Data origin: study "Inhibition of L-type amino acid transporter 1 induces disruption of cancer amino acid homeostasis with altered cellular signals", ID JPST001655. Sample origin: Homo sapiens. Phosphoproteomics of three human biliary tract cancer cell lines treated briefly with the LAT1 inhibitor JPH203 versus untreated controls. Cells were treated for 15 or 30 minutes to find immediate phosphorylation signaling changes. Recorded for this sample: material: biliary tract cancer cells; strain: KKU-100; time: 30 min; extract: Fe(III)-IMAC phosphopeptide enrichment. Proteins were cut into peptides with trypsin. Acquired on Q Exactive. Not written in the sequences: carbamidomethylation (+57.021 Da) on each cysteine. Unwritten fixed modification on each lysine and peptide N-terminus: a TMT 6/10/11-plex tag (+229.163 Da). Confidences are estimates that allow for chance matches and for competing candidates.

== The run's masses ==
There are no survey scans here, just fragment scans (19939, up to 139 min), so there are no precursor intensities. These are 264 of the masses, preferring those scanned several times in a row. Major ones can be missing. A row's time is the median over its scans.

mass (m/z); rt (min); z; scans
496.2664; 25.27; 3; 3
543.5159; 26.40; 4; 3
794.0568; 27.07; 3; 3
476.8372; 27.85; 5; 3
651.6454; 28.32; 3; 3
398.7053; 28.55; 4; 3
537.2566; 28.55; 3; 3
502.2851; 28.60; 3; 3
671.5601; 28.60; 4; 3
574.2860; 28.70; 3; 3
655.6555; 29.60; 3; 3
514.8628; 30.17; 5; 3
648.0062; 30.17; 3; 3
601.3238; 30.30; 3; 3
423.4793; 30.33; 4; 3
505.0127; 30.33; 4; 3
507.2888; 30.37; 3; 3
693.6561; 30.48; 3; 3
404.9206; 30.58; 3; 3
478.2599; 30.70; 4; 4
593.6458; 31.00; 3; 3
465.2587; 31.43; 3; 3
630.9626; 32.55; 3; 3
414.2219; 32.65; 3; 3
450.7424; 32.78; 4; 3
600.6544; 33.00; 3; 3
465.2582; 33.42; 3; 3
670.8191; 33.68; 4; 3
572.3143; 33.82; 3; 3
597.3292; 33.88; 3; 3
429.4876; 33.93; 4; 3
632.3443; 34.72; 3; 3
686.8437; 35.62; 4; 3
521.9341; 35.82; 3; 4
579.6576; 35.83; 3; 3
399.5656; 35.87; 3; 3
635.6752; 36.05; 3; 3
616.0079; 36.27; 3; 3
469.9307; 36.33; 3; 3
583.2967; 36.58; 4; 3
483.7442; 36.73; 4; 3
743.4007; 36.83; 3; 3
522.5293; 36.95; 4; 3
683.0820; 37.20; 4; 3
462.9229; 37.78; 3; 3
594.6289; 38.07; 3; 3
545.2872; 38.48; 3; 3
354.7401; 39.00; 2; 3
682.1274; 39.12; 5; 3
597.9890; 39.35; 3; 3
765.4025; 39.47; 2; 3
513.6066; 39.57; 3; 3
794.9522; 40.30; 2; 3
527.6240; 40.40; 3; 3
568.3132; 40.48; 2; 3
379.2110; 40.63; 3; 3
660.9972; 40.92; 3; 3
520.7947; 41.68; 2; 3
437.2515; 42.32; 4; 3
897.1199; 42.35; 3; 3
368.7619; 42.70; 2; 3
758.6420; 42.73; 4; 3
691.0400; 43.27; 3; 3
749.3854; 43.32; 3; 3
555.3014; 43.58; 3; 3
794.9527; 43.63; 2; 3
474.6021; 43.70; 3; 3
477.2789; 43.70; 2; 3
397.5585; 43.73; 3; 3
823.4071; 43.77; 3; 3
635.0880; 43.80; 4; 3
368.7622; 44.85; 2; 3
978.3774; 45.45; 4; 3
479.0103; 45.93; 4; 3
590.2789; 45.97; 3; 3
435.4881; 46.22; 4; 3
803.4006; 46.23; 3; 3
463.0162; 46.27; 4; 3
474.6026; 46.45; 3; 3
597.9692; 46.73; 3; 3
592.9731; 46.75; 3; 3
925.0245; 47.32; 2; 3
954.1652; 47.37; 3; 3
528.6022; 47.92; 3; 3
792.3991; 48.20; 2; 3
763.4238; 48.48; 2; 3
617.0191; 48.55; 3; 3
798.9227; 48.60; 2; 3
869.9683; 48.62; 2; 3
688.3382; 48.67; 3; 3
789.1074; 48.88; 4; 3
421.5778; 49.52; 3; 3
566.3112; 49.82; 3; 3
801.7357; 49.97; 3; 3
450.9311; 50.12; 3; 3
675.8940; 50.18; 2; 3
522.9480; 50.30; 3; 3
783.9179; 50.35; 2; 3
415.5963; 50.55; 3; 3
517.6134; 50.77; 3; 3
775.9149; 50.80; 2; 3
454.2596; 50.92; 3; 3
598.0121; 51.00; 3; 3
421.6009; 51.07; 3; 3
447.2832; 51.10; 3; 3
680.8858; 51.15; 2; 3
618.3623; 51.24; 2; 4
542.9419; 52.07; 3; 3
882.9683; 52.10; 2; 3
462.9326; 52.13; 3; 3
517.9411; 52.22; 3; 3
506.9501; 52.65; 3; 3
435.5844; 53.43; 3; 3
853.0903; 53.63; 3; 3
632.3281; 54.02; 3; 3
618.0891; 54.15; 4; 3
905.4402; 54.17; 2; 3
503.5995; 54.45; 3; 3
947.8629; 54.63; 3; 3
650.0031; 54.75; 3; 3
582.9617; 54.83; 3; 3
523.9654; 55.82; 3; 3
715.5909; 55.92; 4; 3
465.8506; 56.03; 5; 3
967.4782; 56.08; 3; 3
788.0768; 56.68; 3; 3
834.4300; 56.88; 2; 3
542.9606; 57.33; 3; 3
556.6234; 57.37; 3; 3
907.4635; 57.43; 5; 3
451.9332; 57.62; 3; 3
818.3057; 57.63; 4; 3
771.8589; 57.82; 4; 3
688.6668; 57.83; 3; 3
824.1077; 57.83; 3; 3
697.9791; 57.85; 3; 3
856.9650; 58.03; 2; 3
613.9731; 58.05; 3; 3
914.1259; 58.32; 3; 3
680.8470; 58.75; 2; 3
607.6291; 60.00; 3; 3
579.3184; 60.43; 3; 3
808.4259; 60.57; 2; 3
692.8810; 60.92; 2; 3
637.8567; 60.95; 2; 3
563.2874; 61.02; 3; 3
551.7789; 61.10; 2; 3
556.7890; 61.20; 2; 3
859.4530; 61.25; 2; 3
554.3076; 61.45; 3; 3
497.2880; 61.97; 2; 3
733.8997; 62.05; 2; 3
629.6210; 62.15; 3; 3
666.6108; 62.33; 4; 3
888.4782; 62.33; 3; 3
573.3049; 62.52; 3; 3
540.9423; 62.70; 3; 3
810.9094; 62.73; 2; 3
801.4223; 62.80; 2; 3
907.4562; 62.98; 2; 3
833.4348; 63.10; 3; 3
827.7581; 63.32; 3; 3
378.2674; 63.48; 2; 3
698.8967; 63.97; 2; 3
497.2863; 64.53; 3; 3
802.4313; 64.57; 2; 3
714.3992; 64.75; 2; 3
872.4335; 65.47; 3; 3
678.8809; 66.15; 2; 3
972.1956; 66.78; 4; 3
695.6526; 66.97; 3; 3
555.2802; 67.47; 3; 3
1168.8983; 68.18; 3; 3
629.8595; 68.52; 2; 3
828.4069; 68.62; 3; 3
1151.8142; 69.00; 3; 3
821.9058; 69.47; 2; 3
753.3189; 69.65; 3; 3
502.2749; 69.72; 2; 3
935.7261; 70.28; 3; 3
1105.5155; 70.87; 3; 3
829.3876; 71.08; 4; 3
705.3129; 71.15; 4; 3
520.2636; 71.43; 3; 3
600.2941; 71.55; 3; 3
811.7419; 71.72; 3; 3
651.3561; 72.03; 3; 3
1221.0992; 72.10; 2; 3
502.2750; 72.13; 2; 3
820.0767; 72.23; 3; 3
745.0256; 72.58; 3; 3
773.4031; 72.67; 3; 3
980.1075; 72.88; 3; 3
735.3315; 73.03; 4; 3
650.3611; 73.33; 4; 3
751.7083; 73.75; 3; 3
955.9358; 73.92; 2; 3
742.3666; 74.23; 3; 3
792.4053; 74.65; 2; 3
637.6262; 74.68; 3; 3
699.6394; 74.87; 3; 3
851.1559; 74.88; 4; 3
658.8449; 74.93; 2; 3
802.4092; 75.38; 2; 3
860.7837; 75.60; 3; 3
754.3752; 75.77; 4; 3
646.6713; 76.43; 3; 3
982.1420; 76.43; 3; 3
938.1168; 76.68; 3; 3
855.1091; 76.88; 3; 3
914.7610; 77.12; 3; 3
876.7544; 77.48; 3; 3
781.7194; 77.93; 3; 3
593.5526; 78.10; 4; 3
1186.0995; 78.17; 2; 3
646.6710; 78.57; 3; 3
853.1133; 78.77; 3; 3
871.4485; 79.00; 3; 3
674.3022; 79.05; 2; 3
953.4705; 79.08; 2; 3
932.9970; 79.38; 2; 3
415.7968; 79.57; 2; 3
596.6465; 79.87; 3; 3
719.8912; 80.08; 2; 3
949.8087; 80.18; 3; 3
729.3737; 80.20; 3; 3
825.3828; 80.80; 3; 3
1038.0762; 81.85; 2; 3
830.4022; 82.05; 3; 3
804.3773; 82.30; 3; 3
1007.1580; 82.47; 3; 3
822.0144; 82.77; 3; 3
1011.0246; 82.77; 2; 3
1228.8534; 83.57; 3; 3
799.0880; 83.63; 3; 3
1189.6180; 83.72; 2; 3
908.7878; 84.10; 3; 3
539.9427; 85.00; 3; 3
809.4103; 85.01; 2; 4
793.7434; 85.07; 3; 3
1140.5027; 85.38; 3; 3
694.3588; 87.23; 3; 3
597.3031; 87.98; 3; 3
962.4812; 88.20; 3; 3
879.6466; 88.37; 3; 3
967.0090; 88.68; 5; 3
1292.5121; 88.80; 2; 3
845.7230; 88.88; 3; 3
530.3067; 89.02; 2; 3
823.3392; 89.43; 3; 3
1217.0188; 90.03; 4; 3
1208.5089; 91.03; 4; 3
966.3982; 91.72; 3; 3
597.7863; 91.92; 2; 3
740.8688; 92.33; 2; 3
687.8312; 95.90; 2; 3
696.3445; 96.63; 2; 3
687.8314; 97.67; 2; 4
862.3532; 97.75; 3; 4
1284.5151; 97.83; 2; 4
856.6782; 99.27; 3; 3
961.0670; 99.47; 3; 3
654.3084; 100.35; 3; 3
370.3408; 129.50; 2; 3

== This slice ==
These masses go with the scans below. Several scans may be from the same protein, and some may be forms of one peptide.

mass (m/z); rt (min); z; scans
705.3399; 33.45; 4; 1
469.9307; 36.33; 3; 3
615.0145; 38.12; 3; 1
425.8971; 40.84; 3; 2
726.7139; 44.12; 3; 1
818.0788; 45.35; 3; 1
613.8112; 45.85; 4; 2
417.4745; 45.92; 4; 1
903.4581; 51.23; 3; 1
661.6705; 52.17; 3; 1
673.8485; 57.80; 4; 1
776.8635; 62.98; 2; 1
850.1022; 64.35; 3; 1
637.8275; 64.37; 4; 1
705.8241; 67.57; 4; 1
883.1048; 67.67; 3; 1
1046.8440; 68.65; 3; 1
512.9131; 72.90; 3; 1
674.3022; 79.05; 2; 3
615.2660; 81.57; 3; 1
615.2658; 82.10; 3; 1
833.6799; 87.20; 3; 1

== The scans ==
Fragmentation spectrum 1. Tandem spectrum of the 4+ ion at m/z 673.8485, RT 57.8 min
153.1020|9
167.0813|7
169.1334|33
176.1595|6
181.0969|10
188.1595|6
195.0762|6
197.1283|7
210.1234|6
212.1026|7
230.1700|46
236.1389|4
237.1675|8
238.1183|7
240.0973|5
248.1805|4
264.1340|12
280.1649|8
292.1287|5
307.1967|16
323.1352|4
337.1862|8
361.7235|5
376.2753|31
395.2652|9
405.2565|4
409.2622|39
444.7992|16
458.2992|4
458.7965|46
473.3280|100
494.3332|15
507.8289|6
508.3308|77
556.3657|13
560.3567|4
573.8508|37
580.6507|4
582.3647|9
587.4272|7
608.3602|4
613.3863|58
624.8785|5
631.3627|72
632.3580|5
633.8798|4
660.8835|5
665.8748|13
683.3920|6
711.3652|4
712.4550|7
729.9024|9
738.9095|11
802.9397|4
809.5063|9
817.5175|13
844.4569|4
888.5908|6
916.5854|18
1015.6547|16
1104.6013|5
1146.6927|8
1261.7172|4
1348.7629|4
Peak annotations:
PV-CO internal	169.1334
PV internal	197.1283
tag ion	230.1700
y2^2	237.1675
y4-H3PO4^2	307.1967
y1	376.2753
y6-H3PO4^2	405.2565
b3^2	409.2622
b4^2	458.7965
y2	473.3280
b5^2	508.3308
y3-H3PO4	556.3657
b6^2	573.8508
b1	587.4272
y4-H3PO4	613.3863
b7^2	631.3627
b8-H3PO4^2	665.8748
y4	711.3652
y5-H3PO4	712.4550
b9-H3PO4^2	729.9024
y6-H3PO4	809.5063
b3	817.5175
b11-H3PO4^2	844.4569
a4	888.5908
b4	916.5854
b5	1015.6547
b6	1146.6927
b7	1261.7172
Suggested sequence: KTEVVMN[Deamidated]S[Phospho]QQTPVGT[Phospho]PK
How sure: 90%

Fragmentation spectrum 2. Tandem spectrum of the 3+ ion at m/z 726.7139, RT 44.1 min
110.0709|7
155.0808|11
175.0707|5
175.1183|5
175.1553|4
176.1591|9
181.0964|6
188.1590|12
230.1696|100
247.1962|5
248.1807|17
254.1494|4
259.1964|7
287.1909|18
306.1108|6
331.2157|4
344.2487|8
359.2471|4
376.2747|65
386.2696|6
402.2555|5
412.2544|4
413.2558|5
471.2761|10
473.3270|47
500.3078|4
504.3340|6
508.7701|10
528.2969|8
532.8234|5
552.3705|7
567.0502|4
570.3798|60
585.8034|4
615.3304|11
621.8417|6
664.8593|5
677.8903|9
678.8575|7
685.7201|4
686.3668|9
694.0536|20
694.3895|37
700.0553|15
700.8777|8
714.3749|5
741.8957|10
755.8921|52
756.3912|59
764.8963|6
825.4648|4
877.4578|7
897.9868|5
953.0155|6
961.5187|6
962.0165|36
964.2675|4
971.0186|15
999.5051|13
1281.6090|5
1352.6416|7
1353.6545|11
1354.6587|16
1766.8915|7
Peak annotations:
tag ion	230.1696
PGV internal	254.1494
a1	259.1964
b1	287.1909
y1-NH3	359.2471
y1	376.2747
b3	471.2761
y2	473.3270
b9^2	508.7701
b4	528.2969
y9-H3PO4^2	532.8234
y3-H2O	552.3705
y3	570.3798
b11^2	585.8034
b5	615.3304
b13^2	678.8575
b6	686.3668
prec-H3PO4^3	694.0536
prec-H3PO4^3 M+1	694.3895
b14^2	714.3749
b15-H3PO4^2	755.8921
b15-H3PO4^2 M+1	756.3912
b9-NH3	999.5051
Suggested sequence: GPSGSASSRPGVSAT[Phospho]PPK
How sure: 99%

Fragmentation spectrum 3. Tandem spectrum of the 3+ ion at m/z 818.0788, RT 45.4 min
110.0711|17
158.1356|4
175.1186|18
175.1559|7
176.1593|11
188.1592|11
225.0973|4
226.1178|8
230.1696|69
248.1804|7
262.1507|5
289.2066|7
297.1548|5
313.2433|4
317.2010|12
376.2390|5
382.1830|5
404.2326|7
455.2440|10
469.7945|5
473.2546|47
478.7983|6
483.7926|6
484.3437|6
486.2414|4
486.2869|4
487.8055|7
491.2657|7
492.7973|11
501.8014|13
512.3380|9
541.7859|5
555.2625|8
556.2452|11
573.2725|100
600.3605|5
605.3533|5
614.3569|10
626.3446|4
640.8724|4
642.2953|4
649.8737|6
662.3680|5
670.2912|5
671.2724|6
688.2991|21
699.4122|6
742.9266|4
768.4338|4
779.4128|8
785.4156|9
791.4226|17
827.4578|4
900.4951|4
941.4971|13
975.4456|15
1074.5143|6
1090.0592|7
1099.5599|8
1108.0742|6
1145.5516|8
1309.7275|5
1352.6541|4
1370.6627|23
Peak annotations:
immonium H	110.0711
y1	175.1186
SH internal	225.0973
PQ internal	226.1178
tag ion	230.1696
y2	262.1507
a1	289.2066
PQA internal	297.1548
b1	317.2010
a2	376.2390
y3-NH3	382.1830
b2	404.2326
b3-H2O	473.2546
y4	486.2414
b3	491.2657
b6-H2O^2	492.7973
b6^2	501.8014
PGK internal	512.3380
y5-H2O	555.2625
y5-NH3	556.2452
y5	573.2725
b8-H2O^2	605.3533
b8^2	614.3569
b9-H2O^2	640.8724
b9^2	649.8737
y6-H2O	670.2912
y6-NH3	671.2724
y6	688.2991
b10^2	699.4122
b11^2	742.9266
prec-H3PO4^3	785.4156
y13-H3PO4	1352.6541
Suggested sequence: SSSPGKPQAVSS[Phospho]LN[Deamidated]SSHSR
How sure: 90%

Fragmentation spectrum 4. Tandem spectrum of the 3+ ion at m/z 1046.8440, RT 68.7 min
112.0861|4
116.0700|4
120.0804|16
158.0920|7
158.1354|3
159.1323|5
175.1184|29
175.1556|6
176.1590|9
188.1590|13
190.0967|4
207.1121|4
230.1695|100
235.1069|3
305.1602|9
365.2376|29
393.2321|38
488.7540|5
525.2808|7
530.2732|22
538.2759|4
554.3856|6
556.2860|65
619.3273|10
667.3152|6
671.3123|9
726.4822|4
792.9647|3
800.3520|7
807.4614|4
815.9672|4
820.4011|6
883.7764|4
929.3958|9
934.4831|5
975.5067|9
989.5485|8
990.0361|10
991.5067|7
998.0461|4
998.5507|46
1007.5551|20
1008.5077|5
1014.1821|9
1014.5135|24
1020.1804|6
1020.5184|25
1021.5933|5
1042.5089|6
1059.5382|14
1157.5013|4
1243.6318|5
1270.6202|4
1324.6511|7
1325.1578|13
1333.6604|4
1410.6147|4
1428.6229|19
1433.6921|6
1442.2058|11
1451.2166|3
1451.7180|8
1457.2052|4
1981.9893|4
Peak annotations:
immonium R-NH3	112.0861
immonium F	120.0804
y1-NH3	158.0920
y1	175.1184
SF-CO internal	207.1121
tag ion	230.1695
SF internal	235.1069
y2-NH3	305.1602
a1	365.2376
b1	393.2321
b6^2	488.7540
b7-H3PO4^2	530.2732
y4-H2O	538.2759
PVK internal	554.3856
y4	556.2860
b3	619.3273
y5	671.3123
y6	800.3520
b5	820.4011
y7	929.3958
b13^2	991.5067
prec-H3PO4^3	1014.1821
prec-H3PO4^3 M+1	1014.5135
b7-H3PO4	1059.5382
y21-H3PO4^2	1324.6511
y21-H3PO4^2 M+1	1325.1578
y12-H2O	1410.6147
y12	1428.6229
Suggested sequence: YPESNRT[Phospho]PVKPSSVEEEDSFFR
How sure: 98%

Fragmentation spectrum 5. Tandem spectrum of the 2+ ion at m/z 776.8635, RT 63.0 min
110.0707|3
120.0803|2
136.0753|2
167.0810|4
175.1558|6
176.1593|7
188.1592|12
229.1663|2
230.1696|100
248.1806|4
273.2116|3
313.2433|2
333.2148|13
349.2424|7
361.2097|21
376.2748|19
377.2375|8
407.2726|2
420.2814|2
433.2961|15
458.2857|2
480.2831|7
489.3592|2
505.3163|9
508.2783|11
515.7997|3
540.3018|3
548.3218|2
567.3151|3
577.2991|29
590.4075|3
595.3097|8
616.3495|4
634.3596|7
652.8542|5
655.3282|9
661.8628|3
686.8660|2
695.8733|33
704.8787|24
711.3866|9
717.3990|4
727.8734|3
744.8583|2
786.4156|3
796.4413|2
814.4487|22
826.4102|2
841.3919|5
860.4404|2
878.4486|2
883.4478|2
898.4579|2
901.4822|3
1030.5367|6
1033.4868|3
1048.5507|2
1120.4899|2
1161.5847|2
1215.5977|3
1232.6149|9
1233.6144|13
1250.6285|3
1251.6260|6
Peak annotations:
immonium F	120.0803
tag ion	230.1696
a1	333.2148
b1	361.2097
y1	376.2748
a2	480.2831
y2	505.3163
b2	508.2783
b3-H3PO4	577.2991
y3-H2O	616.3495
y3	634.3596
y4-CH4SO	717.3990
prec-H3PO4^2	727.8734
prec-CH4SO^2	744.8583
y5-CH4SO	814.4487
y5-H2O	860.4404
y5	878.4486
Suggested sequence: MFS[Phospho]PM[Oxidation]EEK
How sure: 99%

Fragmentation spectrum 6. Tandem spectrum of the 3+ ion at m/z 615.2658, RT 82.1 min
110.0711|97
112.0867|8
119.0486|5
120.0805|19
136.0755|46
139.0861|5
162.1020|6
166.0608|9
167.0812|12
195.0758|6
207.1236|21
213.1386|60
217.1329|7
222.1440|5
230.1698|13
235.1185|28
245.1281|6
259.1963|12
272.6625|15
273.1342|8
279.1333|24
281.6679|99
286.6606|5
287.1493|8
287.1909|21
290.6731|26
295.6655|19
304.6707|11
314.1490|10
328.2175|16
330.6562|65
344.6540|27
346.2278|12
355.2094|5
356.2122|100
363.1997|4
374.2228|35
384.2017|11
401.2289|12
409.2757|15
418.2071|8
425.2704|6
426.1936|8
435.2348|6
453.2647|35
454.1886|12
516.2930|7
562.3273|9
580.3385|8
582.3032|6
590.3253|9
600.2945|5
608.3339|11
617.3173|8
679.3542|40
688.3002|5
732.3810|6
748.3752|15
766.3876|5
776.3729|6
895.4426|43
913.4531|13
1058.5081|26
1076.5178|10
Peak annotations:
immonium H	110.0711
immonium R-NH3	112.0867
immonium F	120.0805
immonium Y	136.0755
PH-CO internal	207.1236
PF-CO internal	217.1329
tag ion	230.1698
PH internal	235.1185
PF internal	245.1281
a1	259.1963
y2	279.1333
b1	287.1909
b4-H3PO4^2	295.6655
b4^2	344.6540
b2-H3PO4	356.2122
PFR internal	401.2289
y3-NH3	418.2071
y3	435.2348
b3-H3PO4	453.2647
b2	454.1886
y4	582.3032
b4-H3PO4	590.3253
y5	679.3542
b4	688.3002
y6-H3PO4	748.3752
y7-H3PO4	895.4426
y8-H3PO4	1058.5081
Suggested sequence: GS[Phospho]PHYFS[Phospho]PFRPY
How sure: 95%

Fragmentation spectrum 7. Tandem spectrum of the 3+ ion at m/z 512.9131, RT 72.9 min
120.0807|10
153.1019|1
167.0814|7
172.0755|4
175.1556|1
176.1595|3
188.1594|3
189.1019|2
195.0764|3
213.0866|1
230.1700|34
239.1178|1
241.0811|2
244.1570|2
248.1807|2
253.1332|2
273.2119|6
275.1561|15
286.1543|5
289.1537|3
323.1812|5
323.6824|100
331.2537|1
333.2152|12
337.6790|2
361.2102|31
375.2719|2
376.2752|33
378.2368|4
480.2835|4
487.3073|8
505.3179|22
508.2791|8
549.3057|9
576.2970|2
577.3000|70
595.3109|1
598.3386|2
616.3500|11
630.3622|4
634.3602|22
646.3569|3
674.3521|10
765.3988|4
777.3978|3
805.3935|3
Against scan 5, this peptide measures about 15.99 Da lighter. Shared peaks include that scan's b1, b2, y1, y2 and y3.
Peak annotations:
immonium F	120.0807
tag ion	230.1700
y2-H2O^2	244.1570
a1	333.2152
b1	361.2102
y1	376.2752
a2	480.2835
y2-H2O	487.3073
y2	505.3179
b2	508.2791
b3-H3PO4	577.3000
y3-H2O	616.3500
y3	634.3602
b4-H3PO4	674.3521
y4	765.3988
b5-H3PO4	805.3935
Suggested sequence: MFS[Phospho]PMEEK
How sure: 99%

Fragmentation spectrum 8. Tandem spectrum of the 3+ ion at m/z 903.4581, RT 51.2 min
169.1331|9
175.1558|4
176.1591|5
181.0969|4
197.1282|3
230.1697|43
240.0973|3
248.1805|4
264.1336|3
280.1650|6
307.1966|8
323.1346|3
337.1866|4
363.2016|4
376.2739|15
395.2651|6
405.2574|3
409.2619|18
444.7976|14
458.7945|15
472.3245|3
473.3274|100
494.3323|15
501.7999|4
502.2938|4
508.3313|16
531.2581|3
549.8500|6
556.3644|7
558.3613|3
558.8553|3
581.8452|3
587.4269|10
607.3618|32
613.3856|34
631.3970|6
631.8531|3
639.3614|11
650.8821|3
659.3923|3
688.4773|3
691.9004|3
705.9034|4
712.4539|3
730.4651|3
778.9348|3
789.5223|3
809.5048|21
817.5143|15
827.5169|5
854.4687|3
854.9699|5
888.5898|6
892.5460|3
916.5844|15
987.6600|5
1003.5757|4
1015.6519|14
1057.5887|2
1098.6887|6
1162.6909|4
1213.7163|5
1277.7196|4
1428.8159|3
Against scan 1, the neutral mass is about 15.99 Da heavier. Shared peaks include that scan's b3, b3^2, b4, b4^2, b5, b5^2, y1 and y2. Shifted by that mass, divided by the ion's charge: that scan's b6 to 1162.6909, b6^2 to 581.8452, b7 to 1277.7196, b7^2 to 639.3614.
Peak annotations:
PV-CO internal	169.1331
PV internal	197.1282
tag ion	230.1697
y4-H2O^2	307.1966
y1	376.2739
y6-H2O^2	405.2574
b3^2	409.2619
b4^2	458.7945
y2	473.3274
b5^2	508.3313
y3-H2O	556.3644
b6^2	581.8452
b1	587.4269
y4-H2O	613.3856
y4	631.3970
b7^2	639.3614
b2	688.4773
y5-H2O	712.4539
y5	730.4651
a3	789.5223
y6-H2O	809.5048
b3	817.5143
y6	827.5169
a4	888.5898
b4	916.5844
a5	987.6600
b5	1015.6519
b6-CH4SO	1098.6887
b6	1162.6909
b7-CH4SO	1213.7163
b7	1277.7196
Suggested sequence: KTEVVM[Oxidation]N[Deamidated]S[Phospho]QQT[Phospho]PVGTPK
How sure: 85%

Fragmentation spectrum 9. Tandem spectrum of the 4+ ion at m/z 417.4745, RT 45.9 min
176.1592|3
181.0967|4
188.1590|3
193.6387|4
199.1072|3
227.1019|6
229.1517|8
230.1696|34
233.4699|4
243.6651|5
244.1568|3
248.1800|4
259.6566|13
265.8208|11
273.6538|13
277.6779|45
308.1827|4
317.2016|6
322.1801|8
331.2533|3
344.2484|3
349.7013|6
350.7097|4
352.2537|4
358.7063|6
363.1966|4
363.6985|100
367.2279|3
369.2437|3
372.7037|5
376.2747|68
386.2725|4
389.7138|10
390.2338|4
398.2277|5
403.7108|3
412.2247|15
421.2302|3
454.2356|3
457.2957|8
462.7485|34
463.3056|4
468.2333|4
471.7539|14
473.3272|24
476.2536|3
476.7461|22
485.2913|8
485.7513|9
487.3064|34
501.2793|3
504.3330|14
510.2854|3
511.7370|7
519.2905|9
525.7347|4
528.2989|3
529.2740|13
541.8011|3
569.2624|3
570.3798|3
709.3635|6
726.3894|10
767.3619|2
Peak annotations:
b1^2	193.6387
PE-CO internal	199.1072
PE internal	227.1019
tag ion	230.1696
y2-NH3^2	244.1568
b2^2	273.6538
b3^2	322.1801
b4-H3PO4^2	363.6985
y1	376.2747
b1	386.2725
b5-H3PO4^2	412.2247
b6-H3PO4^2	476.7461
y2-NH3	487.3064
y2	504.3330
b6^2	525.7347
b2-NH3	529.2740
b4-H3PO4	726.3894
Suggested sequence: RCPT[Phospho]PEIQK
How sure: 99%

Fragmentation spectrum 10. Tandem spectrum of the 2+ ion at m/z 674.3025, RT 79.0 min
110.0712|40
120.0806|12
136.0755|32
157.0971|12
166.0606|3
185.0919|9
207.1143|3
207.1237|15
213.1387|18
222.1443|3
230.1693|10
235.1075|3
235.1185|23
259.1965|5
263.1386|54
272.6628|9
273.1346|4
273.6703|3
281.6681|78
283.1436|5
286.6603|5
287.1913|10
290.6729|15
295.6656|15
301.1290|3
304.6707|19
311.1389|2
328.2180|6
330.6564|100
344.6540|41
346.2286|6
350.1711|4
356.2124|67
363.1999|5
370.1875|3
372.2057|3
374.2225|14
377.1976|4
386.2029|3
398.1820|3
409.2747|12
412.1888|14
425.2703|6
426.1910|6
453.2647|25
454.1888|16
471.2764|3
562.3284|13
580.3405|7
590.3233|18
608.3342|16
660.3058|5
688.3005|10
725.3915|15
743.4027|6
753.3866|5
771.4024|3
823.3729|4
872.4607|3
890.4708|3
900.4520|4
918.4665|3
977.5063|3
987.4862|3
Against scan 6, this peptide measures about 496.19 Da lighter. The peaks in common include scan 6's b1, b2, b4 and b4^2.
Peak annotations:
immonium H	110.0712
immonium F	120.0806
immonium Y	136.0755
SP-CO internal	157.0971
SP internal	185.0919
FS-CO internal	207.1143
PH-CO internal	207.1237
tag ion	230.1693
FS internal	235.1075
PH internal	235.1185
a1	259.1965
y2	263.1386
HY-CO internal	273.1346
YF-CO internal	283.1436
b1	287.1913
b4-H3PO4^2	295.6656
HY internal	301.1290
YF internal	311.1389
b4^2	344.6540
y3	350.1711
b2-H3PO4	356.2124
b5-H3PO4^2	377.1976
PHY internal	398.1820
b3-H3PO4	453.2647
b2	454.1888
b4-H3PO4	590.3233
y5	660.3058
b4	688.3005
b5-H3PO4	753.3866
b6-H3PO4	900.4520
b7-H3PO4	987.4862
Suggested sequence: GS[Phospho]PHYFSPF
How sure: 95%

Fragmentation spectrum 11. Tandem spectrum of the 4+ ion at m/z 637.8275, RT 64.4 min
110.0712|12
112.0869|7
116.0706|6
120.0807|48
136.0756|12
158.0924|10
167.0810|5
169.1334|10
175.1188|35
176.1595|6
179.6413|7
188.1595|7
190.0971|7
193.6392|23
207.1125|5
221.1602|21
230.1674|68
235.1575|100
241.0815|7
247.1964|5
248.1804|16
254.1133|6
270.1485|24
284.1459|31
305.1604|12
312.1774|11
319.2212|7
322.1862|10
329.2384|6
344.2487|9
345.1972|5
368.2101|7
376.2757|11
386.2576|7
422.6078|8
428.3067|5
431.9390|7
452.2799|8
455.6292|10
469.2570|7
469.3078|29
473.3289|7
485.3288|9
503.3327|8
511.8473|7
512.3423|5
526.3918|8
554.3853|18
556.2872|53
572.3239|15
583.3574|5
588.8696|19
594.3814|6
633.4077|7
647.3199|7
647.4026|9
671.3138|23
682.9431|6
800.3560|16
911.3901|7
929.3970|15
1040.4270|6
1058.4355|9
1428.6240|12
Against scan 4, this peptide measures about 590.23 Da lighter. Shared peaks include scan 4's y1, y4, y5, y6, y7 and y12. Moved by the same mass, divided by the ion's charge: scan 4's b6^2 to 193.6392 (b1^2 here).
Peak annotations:
immonium R-NH3	112.0869
immonium F	120.0807
y1-NH3	158.0924
y1	175.1188
b1^2	193.6392
b2-H3PO4^2	235.1575
b2^2	284.1459
y2-NH3	305.1604
y2	322.1862
y3	469.2570
b2-H3PO4	469.3078
b5-H3PO4^2	511.8473
PVK internal	554.3853
y4	556.2872
b8-H3PO4^2	647.4026
y5	671.3138
y6	800.3560
y7-H2O	911.3901
y7	929.3970
y8-H2O	1040.4270
y8	1058.4355
y12	1428.6240
Suggested sequence: RT[Phospho]PVKPSSVEEEDSFFR
How sure: 99%

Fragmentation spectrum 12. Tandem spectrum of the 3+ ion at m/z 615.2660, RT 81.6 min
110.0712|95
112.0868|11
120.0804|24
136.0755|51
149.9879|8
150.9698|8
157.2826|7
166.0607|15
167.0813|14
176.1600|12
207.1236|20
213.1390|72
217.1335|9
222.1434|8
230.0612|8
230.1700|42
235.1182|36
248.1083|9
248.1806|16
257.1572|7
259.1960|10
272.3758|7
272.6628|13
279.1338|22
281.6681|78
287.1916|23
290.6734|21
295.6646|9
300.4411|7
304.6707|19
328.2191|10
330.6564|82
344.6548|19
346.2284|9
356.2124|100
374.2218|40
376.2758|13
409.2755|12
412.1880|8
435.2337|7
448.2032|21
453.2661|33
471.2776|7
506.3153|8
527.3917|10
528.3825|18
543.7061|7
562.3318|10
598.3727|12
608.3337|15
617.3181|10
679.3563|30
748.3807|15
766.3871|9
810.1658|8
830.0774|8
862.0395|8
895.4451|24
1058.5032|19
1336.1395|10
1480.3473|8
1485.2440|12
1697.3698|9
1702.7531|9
The same precursor as scan 6. A modification may sit on another residue here, which would move the fragments between the two sites. The peaks in common include that scan's b1, y2, y3 and y5.
Peak annotations:
immonium H	110.0712
immonium R-NH3	112.0868
immonium F	120.0804
immonium Y	136.0755
PH-CO internal	207.1236
tag ion	230.1700
PH internal	235.1182
a1	259.1960
y2	279.1338
b1	287.1916
b4-H2O^2	295.6646
b4^2	304.6707
a2	346.2284
b2-H2O	356.2124
b2	374.2218
y3	435.2337
b3-H2O	453.2661
b3	471.2776
b4	608.3337
y5	679.3563
y6-H3PO4	748.3807
y7-H3PO4	895.4451
Suggested sequence: GSPHY[Phospho]FS[Phospho]PFRPY
How sure: 95%

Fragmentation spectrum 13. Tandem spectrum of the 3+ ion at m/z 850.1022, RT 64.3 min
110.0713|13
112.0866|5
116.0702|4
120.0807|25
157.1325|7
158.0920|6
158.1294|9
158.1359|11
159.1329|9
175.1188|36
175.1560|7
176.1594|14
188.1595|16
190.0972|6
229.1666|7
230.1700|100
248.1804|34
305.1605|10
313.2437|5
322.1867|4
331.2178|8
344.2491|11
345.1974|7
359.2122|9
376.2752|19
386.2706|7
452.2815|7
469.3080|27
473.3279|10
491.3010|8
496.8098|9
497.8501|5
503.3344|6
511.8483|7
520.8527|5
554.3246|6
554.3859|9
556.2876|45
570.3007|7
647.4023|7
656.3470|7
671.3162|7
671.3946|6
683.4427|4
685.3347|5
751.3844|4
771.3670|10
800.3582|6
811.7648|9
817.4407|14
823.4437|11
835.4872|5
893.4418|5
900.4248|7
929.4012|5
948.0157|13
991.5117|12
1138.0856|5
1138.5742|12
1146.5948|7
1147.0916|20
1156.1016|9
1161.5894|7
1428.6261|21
The same neutral mass as scan 11, in a different charge state and at about the same time. Shared peaks include that scan's y1, y2, y4, y5, y6, y7 and y12.
Peak annotations:
immonium R-NH3	112.0866
immonium F	120.0807
y1-NH3	158.0920
y1	175.1188
tag ion	230.1700
y2-NH3	305.1605
y2	322.1867
b1	386.2706
b2-H3PO4	469.3080
b5-H3PO4^2	511.8483
PVK internal	554.3859
y4	556.2876
b8-H3PO4^2	647.4023
y5	671.3162
y6	800.3582
prec-H3PO4^3	817.4407
y13^2	893.4418
y7	929.4012
b13-H3PO4^2	948.0157
y15^2	991.5117
y12	1428.6261
Suggested sequence: RT[Phospho]PVKPSSVEEEDSFFR
How sure: 98%

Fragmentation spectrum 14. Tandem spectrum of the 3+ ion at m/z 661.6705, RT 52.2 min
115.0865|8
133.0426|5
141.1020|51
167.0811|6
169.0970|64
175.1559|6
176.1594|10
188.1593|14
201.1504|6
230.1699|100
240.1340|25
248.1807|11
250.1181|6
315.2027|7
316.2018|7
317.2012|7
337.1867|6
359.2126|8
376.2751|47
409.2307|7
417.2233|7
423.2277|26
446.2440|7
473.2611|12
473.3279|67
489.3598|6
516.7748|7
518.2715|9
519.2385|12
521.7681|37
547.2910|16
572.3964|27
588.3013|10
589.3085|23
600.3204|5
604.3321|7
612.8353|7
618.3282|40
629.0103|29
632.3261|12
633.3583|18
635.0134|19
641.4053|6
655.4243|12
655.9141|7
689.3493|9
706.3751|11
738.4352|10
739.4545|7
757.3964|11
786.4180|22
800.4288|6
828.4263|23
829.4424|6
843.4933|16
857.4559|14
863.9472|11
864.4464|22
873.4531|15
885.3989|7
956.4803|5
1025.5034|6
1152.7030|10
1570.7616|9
Peak annotations:
immonium C(cam)	133.0426
tag ion	230.1699
b1	359.2126
y1	376.2751
b5^2	423.2277
y2	473.3279
b2	519.2385
b7-H3PO4^2	521.7681
a3	604.3321
prec-H3PO4^3	629.0103
b3	632.3261
y3	633.3583
b4	689.3493
b5-NH3	828.4263
y5	843.4933
b6-NH3	956.4803
Suggested sequence: ECLGRQS[Phospho]PLCPK
How sure: 99%

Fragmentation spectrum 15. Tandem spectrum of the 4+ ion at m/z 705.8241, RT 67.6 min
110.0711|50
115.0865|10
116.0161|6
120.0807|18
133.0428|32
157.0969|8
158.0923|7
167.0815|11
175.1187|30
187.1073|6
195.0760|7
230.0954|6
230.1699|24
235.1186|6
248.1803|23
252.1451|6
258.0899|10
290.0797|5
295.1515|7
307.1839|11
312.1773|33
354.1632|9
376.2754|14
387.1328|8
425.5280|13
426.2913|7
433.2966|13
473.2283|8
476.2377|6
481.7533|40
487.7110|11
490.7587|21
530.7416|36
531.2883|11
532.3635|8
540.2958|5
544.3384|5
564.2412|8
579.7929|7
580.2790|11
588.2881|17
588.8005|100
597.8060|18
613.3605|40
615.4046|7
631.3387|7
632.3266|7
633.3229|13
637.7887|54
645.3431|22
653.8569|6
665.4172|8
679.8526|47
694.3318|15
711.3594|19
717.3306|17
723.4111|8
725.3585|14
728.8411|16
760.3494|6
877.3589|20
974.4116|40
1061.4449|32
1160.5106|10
Peak annotations:
immonium H	110.0711
immonium F	120.0807
immonium C(cam)	133.0428
y1-NH3	158.0923
y1	175.1187
VS internal	187.1073
PC-CO internal	230.0954
tag ion	230.1699
PH internal	235.1186
PC internal	258.0899
CE internal	290.0797
y2-NH3	295.1515
b4-H3PO4^2	307.1839
y2	312.1773
b7^3	354.1632
PCE internal	387.1328
b9^3	425.5280
b6^2	473.2283
b7-H3PO4^2	481.7533
y7^2	487.7110
b7^2	530.7416
b8-H3PO4^2	531.2883
b3	544.3384
PHDVD internal	564.2412
b8^2	580.2790
y4	588.2881
b9-H3PO4^2	588.8005
b4-H3PO4	613.3605
b9^2	637.7887
b10-H3PO4^2	645.3431
b10^2	694.3318
y5	717.3306
b11-H3PO4^2	725.3585
y6	877.3589
y7	974.4116
y8	1061.4449
y9	1160.5106
Suggested sequence: RSAS[Phospho]PHDVDLCLVSPCEFEHR
How sure: 98%

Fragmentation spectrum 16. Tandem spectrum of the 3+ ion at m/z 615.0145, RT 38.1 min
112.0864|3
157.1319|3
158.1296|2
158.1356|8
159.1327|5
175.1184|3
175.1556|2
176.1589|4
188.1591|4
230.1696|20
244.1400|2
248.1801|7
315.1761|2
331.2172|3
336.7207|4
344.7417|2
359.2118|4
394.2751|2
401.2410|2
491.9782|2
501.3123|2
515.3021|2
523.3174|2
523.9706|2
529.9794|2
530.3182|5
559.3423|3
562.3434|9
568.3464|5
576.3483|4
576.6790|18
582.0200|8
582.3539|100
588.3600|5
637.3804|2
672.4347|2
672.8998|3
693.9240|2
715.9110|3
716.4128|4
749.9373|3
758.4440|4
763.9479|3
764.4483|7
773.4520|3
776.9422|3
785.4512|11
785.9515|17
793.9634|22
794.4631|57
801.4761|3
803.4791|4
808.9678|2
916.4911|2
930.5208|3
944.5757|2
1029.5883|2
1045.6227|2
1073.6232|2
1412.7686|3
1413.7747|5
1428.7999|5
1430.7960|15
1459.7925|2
Peak annotations:
immonium R-NH3	112.0864
y1	175.1184
tag ion	230.1696
y2-H3PO4	244.1400
y3-H3PO4	315.1761
a1	331.2172
y4-H3PO4^2	336.7207
b1	359.2118
y5-H3PO4^2	401.2410
y7-H3PO4^2	515.3021
prec-H3PO4^3	582.3539
y4-H3PO4	672.4347
y8-H3PO4^2	693.9240
y5-H3PO4	801.4761
y6-H3PO4	930.5208
b4	944.5757
y7-H3PO4	1029.5883
a5	1045.6227
b5	1073.6232
Suggested sequence: EKVEEKAS[Phospho]R
How sure: 99%

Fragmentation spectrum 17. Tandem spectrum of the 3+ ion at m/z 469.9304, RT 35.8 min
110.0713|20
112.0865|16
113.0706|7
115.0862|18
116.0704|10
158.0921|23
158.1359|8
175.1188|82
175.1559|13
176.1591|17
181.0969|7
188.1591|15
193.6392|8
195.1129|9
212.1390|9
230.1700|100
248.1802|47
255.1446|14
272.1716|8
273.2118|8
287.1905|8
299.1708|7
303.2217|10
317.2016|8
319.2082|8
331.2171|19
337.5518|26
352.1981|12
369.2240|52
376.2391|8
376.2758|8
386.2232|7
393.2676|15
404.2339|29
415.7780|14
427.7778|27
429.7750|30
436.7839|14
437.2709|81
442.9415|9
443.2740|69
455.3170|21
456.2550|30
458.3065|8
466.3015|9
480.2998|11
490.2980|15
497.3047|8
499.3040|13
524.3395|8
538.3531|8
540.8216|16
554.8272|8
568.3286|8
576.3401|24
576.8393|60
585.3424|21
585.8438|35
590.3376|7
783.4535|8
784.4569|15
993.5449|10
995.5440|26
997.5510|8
Peak annotations:
immonium R-NH3	112.0865
y1-NH3	158.0921
y1	175.1188
tag ion	230.1700
y2-NH3	255.1446
y2	272.1716
b1	317.2016
y3-NH3	352.1981
y3	369.2240
a2	376.2391
b2-H2O	386.2232
b2	404.2339
b4^2	429.7750
prec-H3PO4^3	437.2709
y7-H3PO4^2	497.3047
Suggested sequence: SSPKT[Phospho]PPR
How sure: 90%

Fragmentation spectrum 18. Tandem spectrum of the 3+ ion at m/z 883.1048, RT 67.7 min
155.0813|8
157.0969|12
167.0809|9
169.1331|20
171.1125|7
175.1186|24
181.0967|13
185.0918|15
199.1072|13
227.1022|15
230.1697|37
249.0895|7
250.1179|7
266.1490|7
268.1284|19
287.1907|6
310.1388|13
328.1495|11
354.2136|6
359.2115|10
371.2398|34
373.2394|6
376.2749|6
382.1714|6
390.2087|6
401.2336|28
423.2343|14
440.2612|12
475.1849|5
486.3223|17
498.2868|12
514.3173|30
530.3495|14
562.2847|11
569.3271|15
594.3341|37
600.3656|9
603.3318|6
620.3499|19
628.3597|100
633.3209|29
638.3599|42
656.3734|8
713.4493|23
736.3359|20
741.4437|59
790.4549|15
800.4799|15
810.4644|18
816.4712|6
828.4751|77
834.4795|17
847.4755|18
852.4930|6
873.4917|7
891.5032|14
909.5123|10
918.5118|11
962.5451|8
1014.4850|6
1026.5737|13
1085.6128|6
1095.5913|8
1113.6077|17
Peak annotations:
GP internal	155.0813
SP-CO internal	157.0969
SP-H2O internal	167.0809
PT-CO internal	171.1125
y1	175.1186
PT-H2O internal	181.0967
SP internal	185.0918
PT internal	199.1072
PE internal	227.1022
tag ion	230.1697
TM[Oxidation] internal	249.0895
b1	287.1907
PET-H2O internal	310.1388
PET internal	328.1495
y3-NH3	354.2136
y3	371.2398
a2	373.2394
b2	401.2336
y4-H3PO4	440.2612
PETM[Oxidation] internal	475.1849
a3	486.3223
b3	514.3173
a4	600.3656
b4	628.3597
y6-H3PO4	638.3599
a5	713.4493
y6	736.3359
b5	741.4437
a6	800.4799
b6-H2O	810.4644
b6	828.4751
y8-H3PO4	834.4795
y9-H3PO4	891.5032
y10-H3PO4	962.5451
b8	1026.5737
a9	1085.6128
b9-H2O	1095.5913
b9	1113.6077
Suggested sequence: GNLNLSPTSPETM[Oxidation]AGPVPTS[Phospho]PVR
How sure: 98%

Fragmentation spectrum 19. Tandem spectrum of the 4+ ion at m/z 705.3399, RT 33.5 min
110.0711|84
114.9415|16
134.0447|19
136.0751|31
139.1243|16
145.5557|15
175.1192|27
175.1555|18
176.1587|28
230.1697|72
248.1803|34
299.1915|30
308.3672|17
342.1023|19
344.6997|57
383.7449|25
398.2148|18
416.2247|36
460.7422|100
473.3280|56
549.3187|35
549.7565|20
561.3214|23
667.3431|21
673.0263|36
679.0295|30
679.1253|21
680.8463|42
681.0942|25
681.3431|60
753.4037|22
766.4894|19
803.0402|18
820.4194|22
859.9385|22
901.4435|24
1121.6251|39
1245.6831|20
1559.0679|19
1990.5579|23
Peak annotations: -
Suggested sequence: no peptide assigned

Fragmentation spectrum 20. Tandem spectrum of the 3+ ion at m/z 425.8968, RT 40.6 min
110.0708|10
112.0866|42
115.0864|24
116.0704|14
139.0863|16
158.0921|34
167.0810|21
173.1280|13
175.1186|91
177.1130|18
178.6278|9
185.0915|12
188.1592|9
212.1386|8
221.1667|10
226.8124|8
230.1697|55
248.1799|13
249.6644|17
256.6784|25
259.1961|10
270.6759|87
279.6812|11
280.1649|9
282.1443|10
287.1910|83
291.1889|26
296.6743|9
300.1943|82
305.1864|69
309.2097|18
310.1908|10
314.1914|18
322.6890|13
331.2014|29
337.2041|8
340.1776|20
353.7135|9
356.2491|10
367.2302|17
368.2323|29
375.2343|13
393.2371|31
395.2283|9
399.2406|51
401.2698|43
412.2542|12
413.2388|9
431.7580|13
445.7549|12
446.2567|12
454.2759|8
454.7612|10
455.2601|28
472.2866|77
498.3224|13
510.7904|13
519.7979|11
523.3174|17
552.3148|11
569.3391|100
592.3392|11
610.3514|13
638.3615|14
Peak annotations:
immonium R-NH3	112.0866
y1-NH3	158.0921
PS-H2O internal	167.0810
y1	175.1186
PS internal	185.0915
tag ion	230.1697
a1	259.1961
b3^2	270.6759
PPS internal	282.1443
b1	287.1910
b4-H3PO4^2	305.1864
b5-H3PO4^2	353.7135
a2	356.2491
y3	375.2343
prec-H3PO4^3	393.2371
PPSL internal	395.2283
b7-H3PO4^2	445.7549
y8-H3PO4^2	446.2567
y4-H2O	454.2759
y4-NH3	455.2601
y4	472.2866
b3-NH3	523.3174
y5-NH3	552.3148
y5	569.3391
y6-H3PO4	638.3615
Suggested sequence: GPRS[Phospho]PPSLR
How sure: 99%

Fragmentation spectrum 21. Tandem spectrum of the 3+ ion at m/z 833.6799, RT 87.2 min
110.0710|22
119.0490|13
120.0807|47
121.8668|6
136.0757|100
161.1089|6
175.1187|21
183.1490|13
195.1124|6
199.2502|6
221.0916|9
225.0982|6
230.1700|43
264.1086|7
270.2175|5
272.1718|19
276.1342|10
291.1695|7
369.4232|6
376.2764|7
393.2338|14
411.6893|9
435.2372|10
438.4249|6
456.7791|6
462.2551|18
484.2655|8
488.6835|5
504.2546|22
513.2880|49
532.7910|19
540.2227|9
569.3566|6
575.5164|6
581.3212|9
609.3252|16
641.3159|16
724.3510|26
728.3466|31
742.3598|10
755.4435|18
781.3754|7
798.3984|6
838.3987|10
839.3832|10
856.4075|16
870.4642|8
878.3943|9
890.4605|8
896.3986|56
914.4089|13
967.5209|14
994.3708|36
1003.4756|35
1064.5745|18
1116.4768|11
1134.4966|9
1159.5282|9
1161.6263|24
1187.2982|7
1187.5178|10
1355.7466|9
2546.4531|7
Peak annotations:
immonium H	110.0710
immonium F	120.0807
immonium Y	136.0757
y1	175.1187
YG internal	221.0916
SH internal	225.0982
tag ion	230.1700
y2	272.1718
FQ internal	276.1342
b1	393.2338
y3	435.2372
b2-H3PO4	462.2551
y4-H3PO4	504.2546
b3-H3PO4	609.3252
y5-H3PO4	641.3159
b4-H3PO4	724.3510
y6-H3PO4	728.3466
b5-H3PO4	781.3754
y7-H3PO4	856.4075
b6-H3PO4	896.3986
b6	994.3708
y8-H3PO4	1003.4756
b8-H3PO4	1116.4768
b9-H3PO4	1187.5178
Suggested sequence: YS[Phospho]FDGDYGALFQSHS[Phospho]YPR
How sure: 99%

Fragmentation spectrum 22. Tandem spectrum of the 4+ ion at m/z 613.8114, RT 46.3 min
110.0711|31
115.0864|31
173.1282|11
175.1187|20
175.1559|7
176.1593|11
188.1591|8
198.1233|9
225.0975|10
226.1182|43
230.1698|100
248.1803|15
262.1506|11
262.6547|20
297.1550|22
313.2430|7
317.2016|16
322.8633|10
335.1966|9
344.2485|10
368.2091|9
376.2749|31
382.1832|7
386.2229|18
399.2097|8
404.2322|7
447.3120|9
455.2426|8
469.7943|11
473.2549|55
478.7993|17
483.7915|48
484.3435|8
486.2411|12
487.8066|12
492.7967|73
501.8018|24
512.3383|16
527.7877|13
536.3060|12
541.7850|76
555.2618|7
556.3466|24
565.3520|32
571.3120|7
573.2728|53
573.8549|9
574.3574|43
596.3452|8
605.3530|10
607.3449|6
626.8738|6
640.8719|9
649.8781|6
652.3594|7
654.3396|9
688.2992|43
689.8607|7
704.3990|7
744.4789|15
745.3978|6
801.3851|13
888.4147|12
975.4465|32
Same neutral mass as scan 3, at another charge. A modification may sit on another residue here, which would move the fragments between the two sites. Shared peaks include scan 3's b2, b6^2, b9^2, y1, y2, y4, y5 and y6.
Peak annotations:
immonium H	110.0711
y1	175.1187
tag ion	230.1698
y2	262.1506
PQA internal	297.1550
b1	317.2016
y3-NH3	382.1832
b2-H2O	386.2229
y3	399.2097
b2	404.2322
b3-H2O	473.2549
y4	486.2411
b6-H2O^2	492.7967
b6^2	501.8018
PGK internal	512.3383
y5-H2O	555.2618
y5	573.2728
b8-H2O^2	605.3530
b9-H2O^2	640.8719
b9^2	649.8781
y6	688.2992
y7	801.3851
y8	888.4147
Suggested sequence: SSSPGKPQAVS[Phospho]SLN[Deamidated]SSHSR
How sure: 85%

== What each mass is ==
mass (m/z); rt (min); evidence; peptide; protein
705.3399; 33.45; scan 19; not assigned; -
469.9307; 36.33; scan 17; SSPKT[Phospho]PPR; GAB1
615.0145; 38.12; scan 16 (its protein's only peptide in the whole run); EKVEEKAS[Phospho]R; PTMS (rests on one peptide)
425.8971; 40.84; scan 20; GPRS[Phospho]PPSLR; MAP1S
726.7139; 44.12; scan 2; GPSGSASSRPGVSAT[Phospho]PPK; MAP1S
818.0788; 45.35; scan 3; SSSPGKPQAVSS[Phospho]LN[Deamidated]SSHSR; AFF4
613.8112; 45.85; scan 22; SSSPGKPQAVS[Phospho]SLN[Deamidated]SSHSR; AFF4
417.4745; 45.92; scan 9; RCPT[Phospho]PEIQK; USP8
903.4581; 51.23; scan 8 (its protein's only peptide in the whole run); KTEVVM[Oxidation]N[Deamidated]S[Phospho]QQT[Phospho]PVGTPK; PALM (rests on one peptide)
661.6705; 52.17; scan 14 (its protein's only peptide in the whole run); ECLGRQS[Phospho]PLCPK; ZNF2 (rests on one peptide)
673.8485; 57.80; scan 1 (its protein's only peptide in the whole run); KTEVVMN[Deamidated]S[Phospho]QQTPVGT[Phospho]PK; PALM (rests on one peptide)
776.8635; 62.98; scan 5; MFS[Phospho]PM[Oxidation]EEK; AFF4
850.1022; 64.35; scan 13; RT[Phospho]PVKPSSVEEEDSFFR; AFF4
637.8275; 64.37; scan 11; RT[Phospho]PVKPSSVEEEDSFFR; AFF4
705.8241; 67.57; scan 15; RSAS[Phospho]PHDVDLCLVSPCEFEHR; MAP1S
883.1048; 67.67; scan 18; GNLNLSPTSPETM[Oxidation]AGPVPTS[Phospho]PVR; VPS13B
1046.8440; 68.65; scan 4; YPESNRT[Phospho]PVKPSSVEEEDSFFR; AFF4
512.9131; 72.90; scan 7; MFS[Phospho]PMEEK; AFF4
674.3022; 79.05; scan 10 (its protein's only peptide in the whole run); GS[Phospho]PHYFSPF; SRSF9 (rests on one peptide)
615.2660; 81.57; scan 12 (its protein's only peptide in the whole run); GSPHY[Phospho]FS[Phospho]PFRPY; SRSF9 (rests on one peptide)
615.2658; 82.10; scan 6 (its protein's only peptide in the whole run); GS[Phospho]PHYFS[Phospho]PFRPY; SRSF9 (rests on one peptide)
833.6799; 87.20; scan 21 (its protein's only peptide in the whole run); YS[Phospho]FDGDYGALFQSHS[Phospho]YPR; LRFN1 (rests on one peptide)

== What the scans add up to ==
- Scans 2, 15 and 20: 3 peptides of Microtubule-associated protein 1S (MAP1S, Q66K74). These scans cover residues 579-587, 728-748 and 927-944 of its 1059 residues.
- Scans 3, 4, 5, 7, 11, 13 and 22: 4 peptides of AF4/FMR2 family member 4 (AFF4, Q9UHB7). These scans cover residues 178-196, 668-689 and 692-699 of its 1163 residues.
- Scans 6, 10 and 12: 2 peptides of Serine/arginine-rich splicing factor 9 (SRSF9, Q13242). These scans cover residues 210-221 of its 221 residues.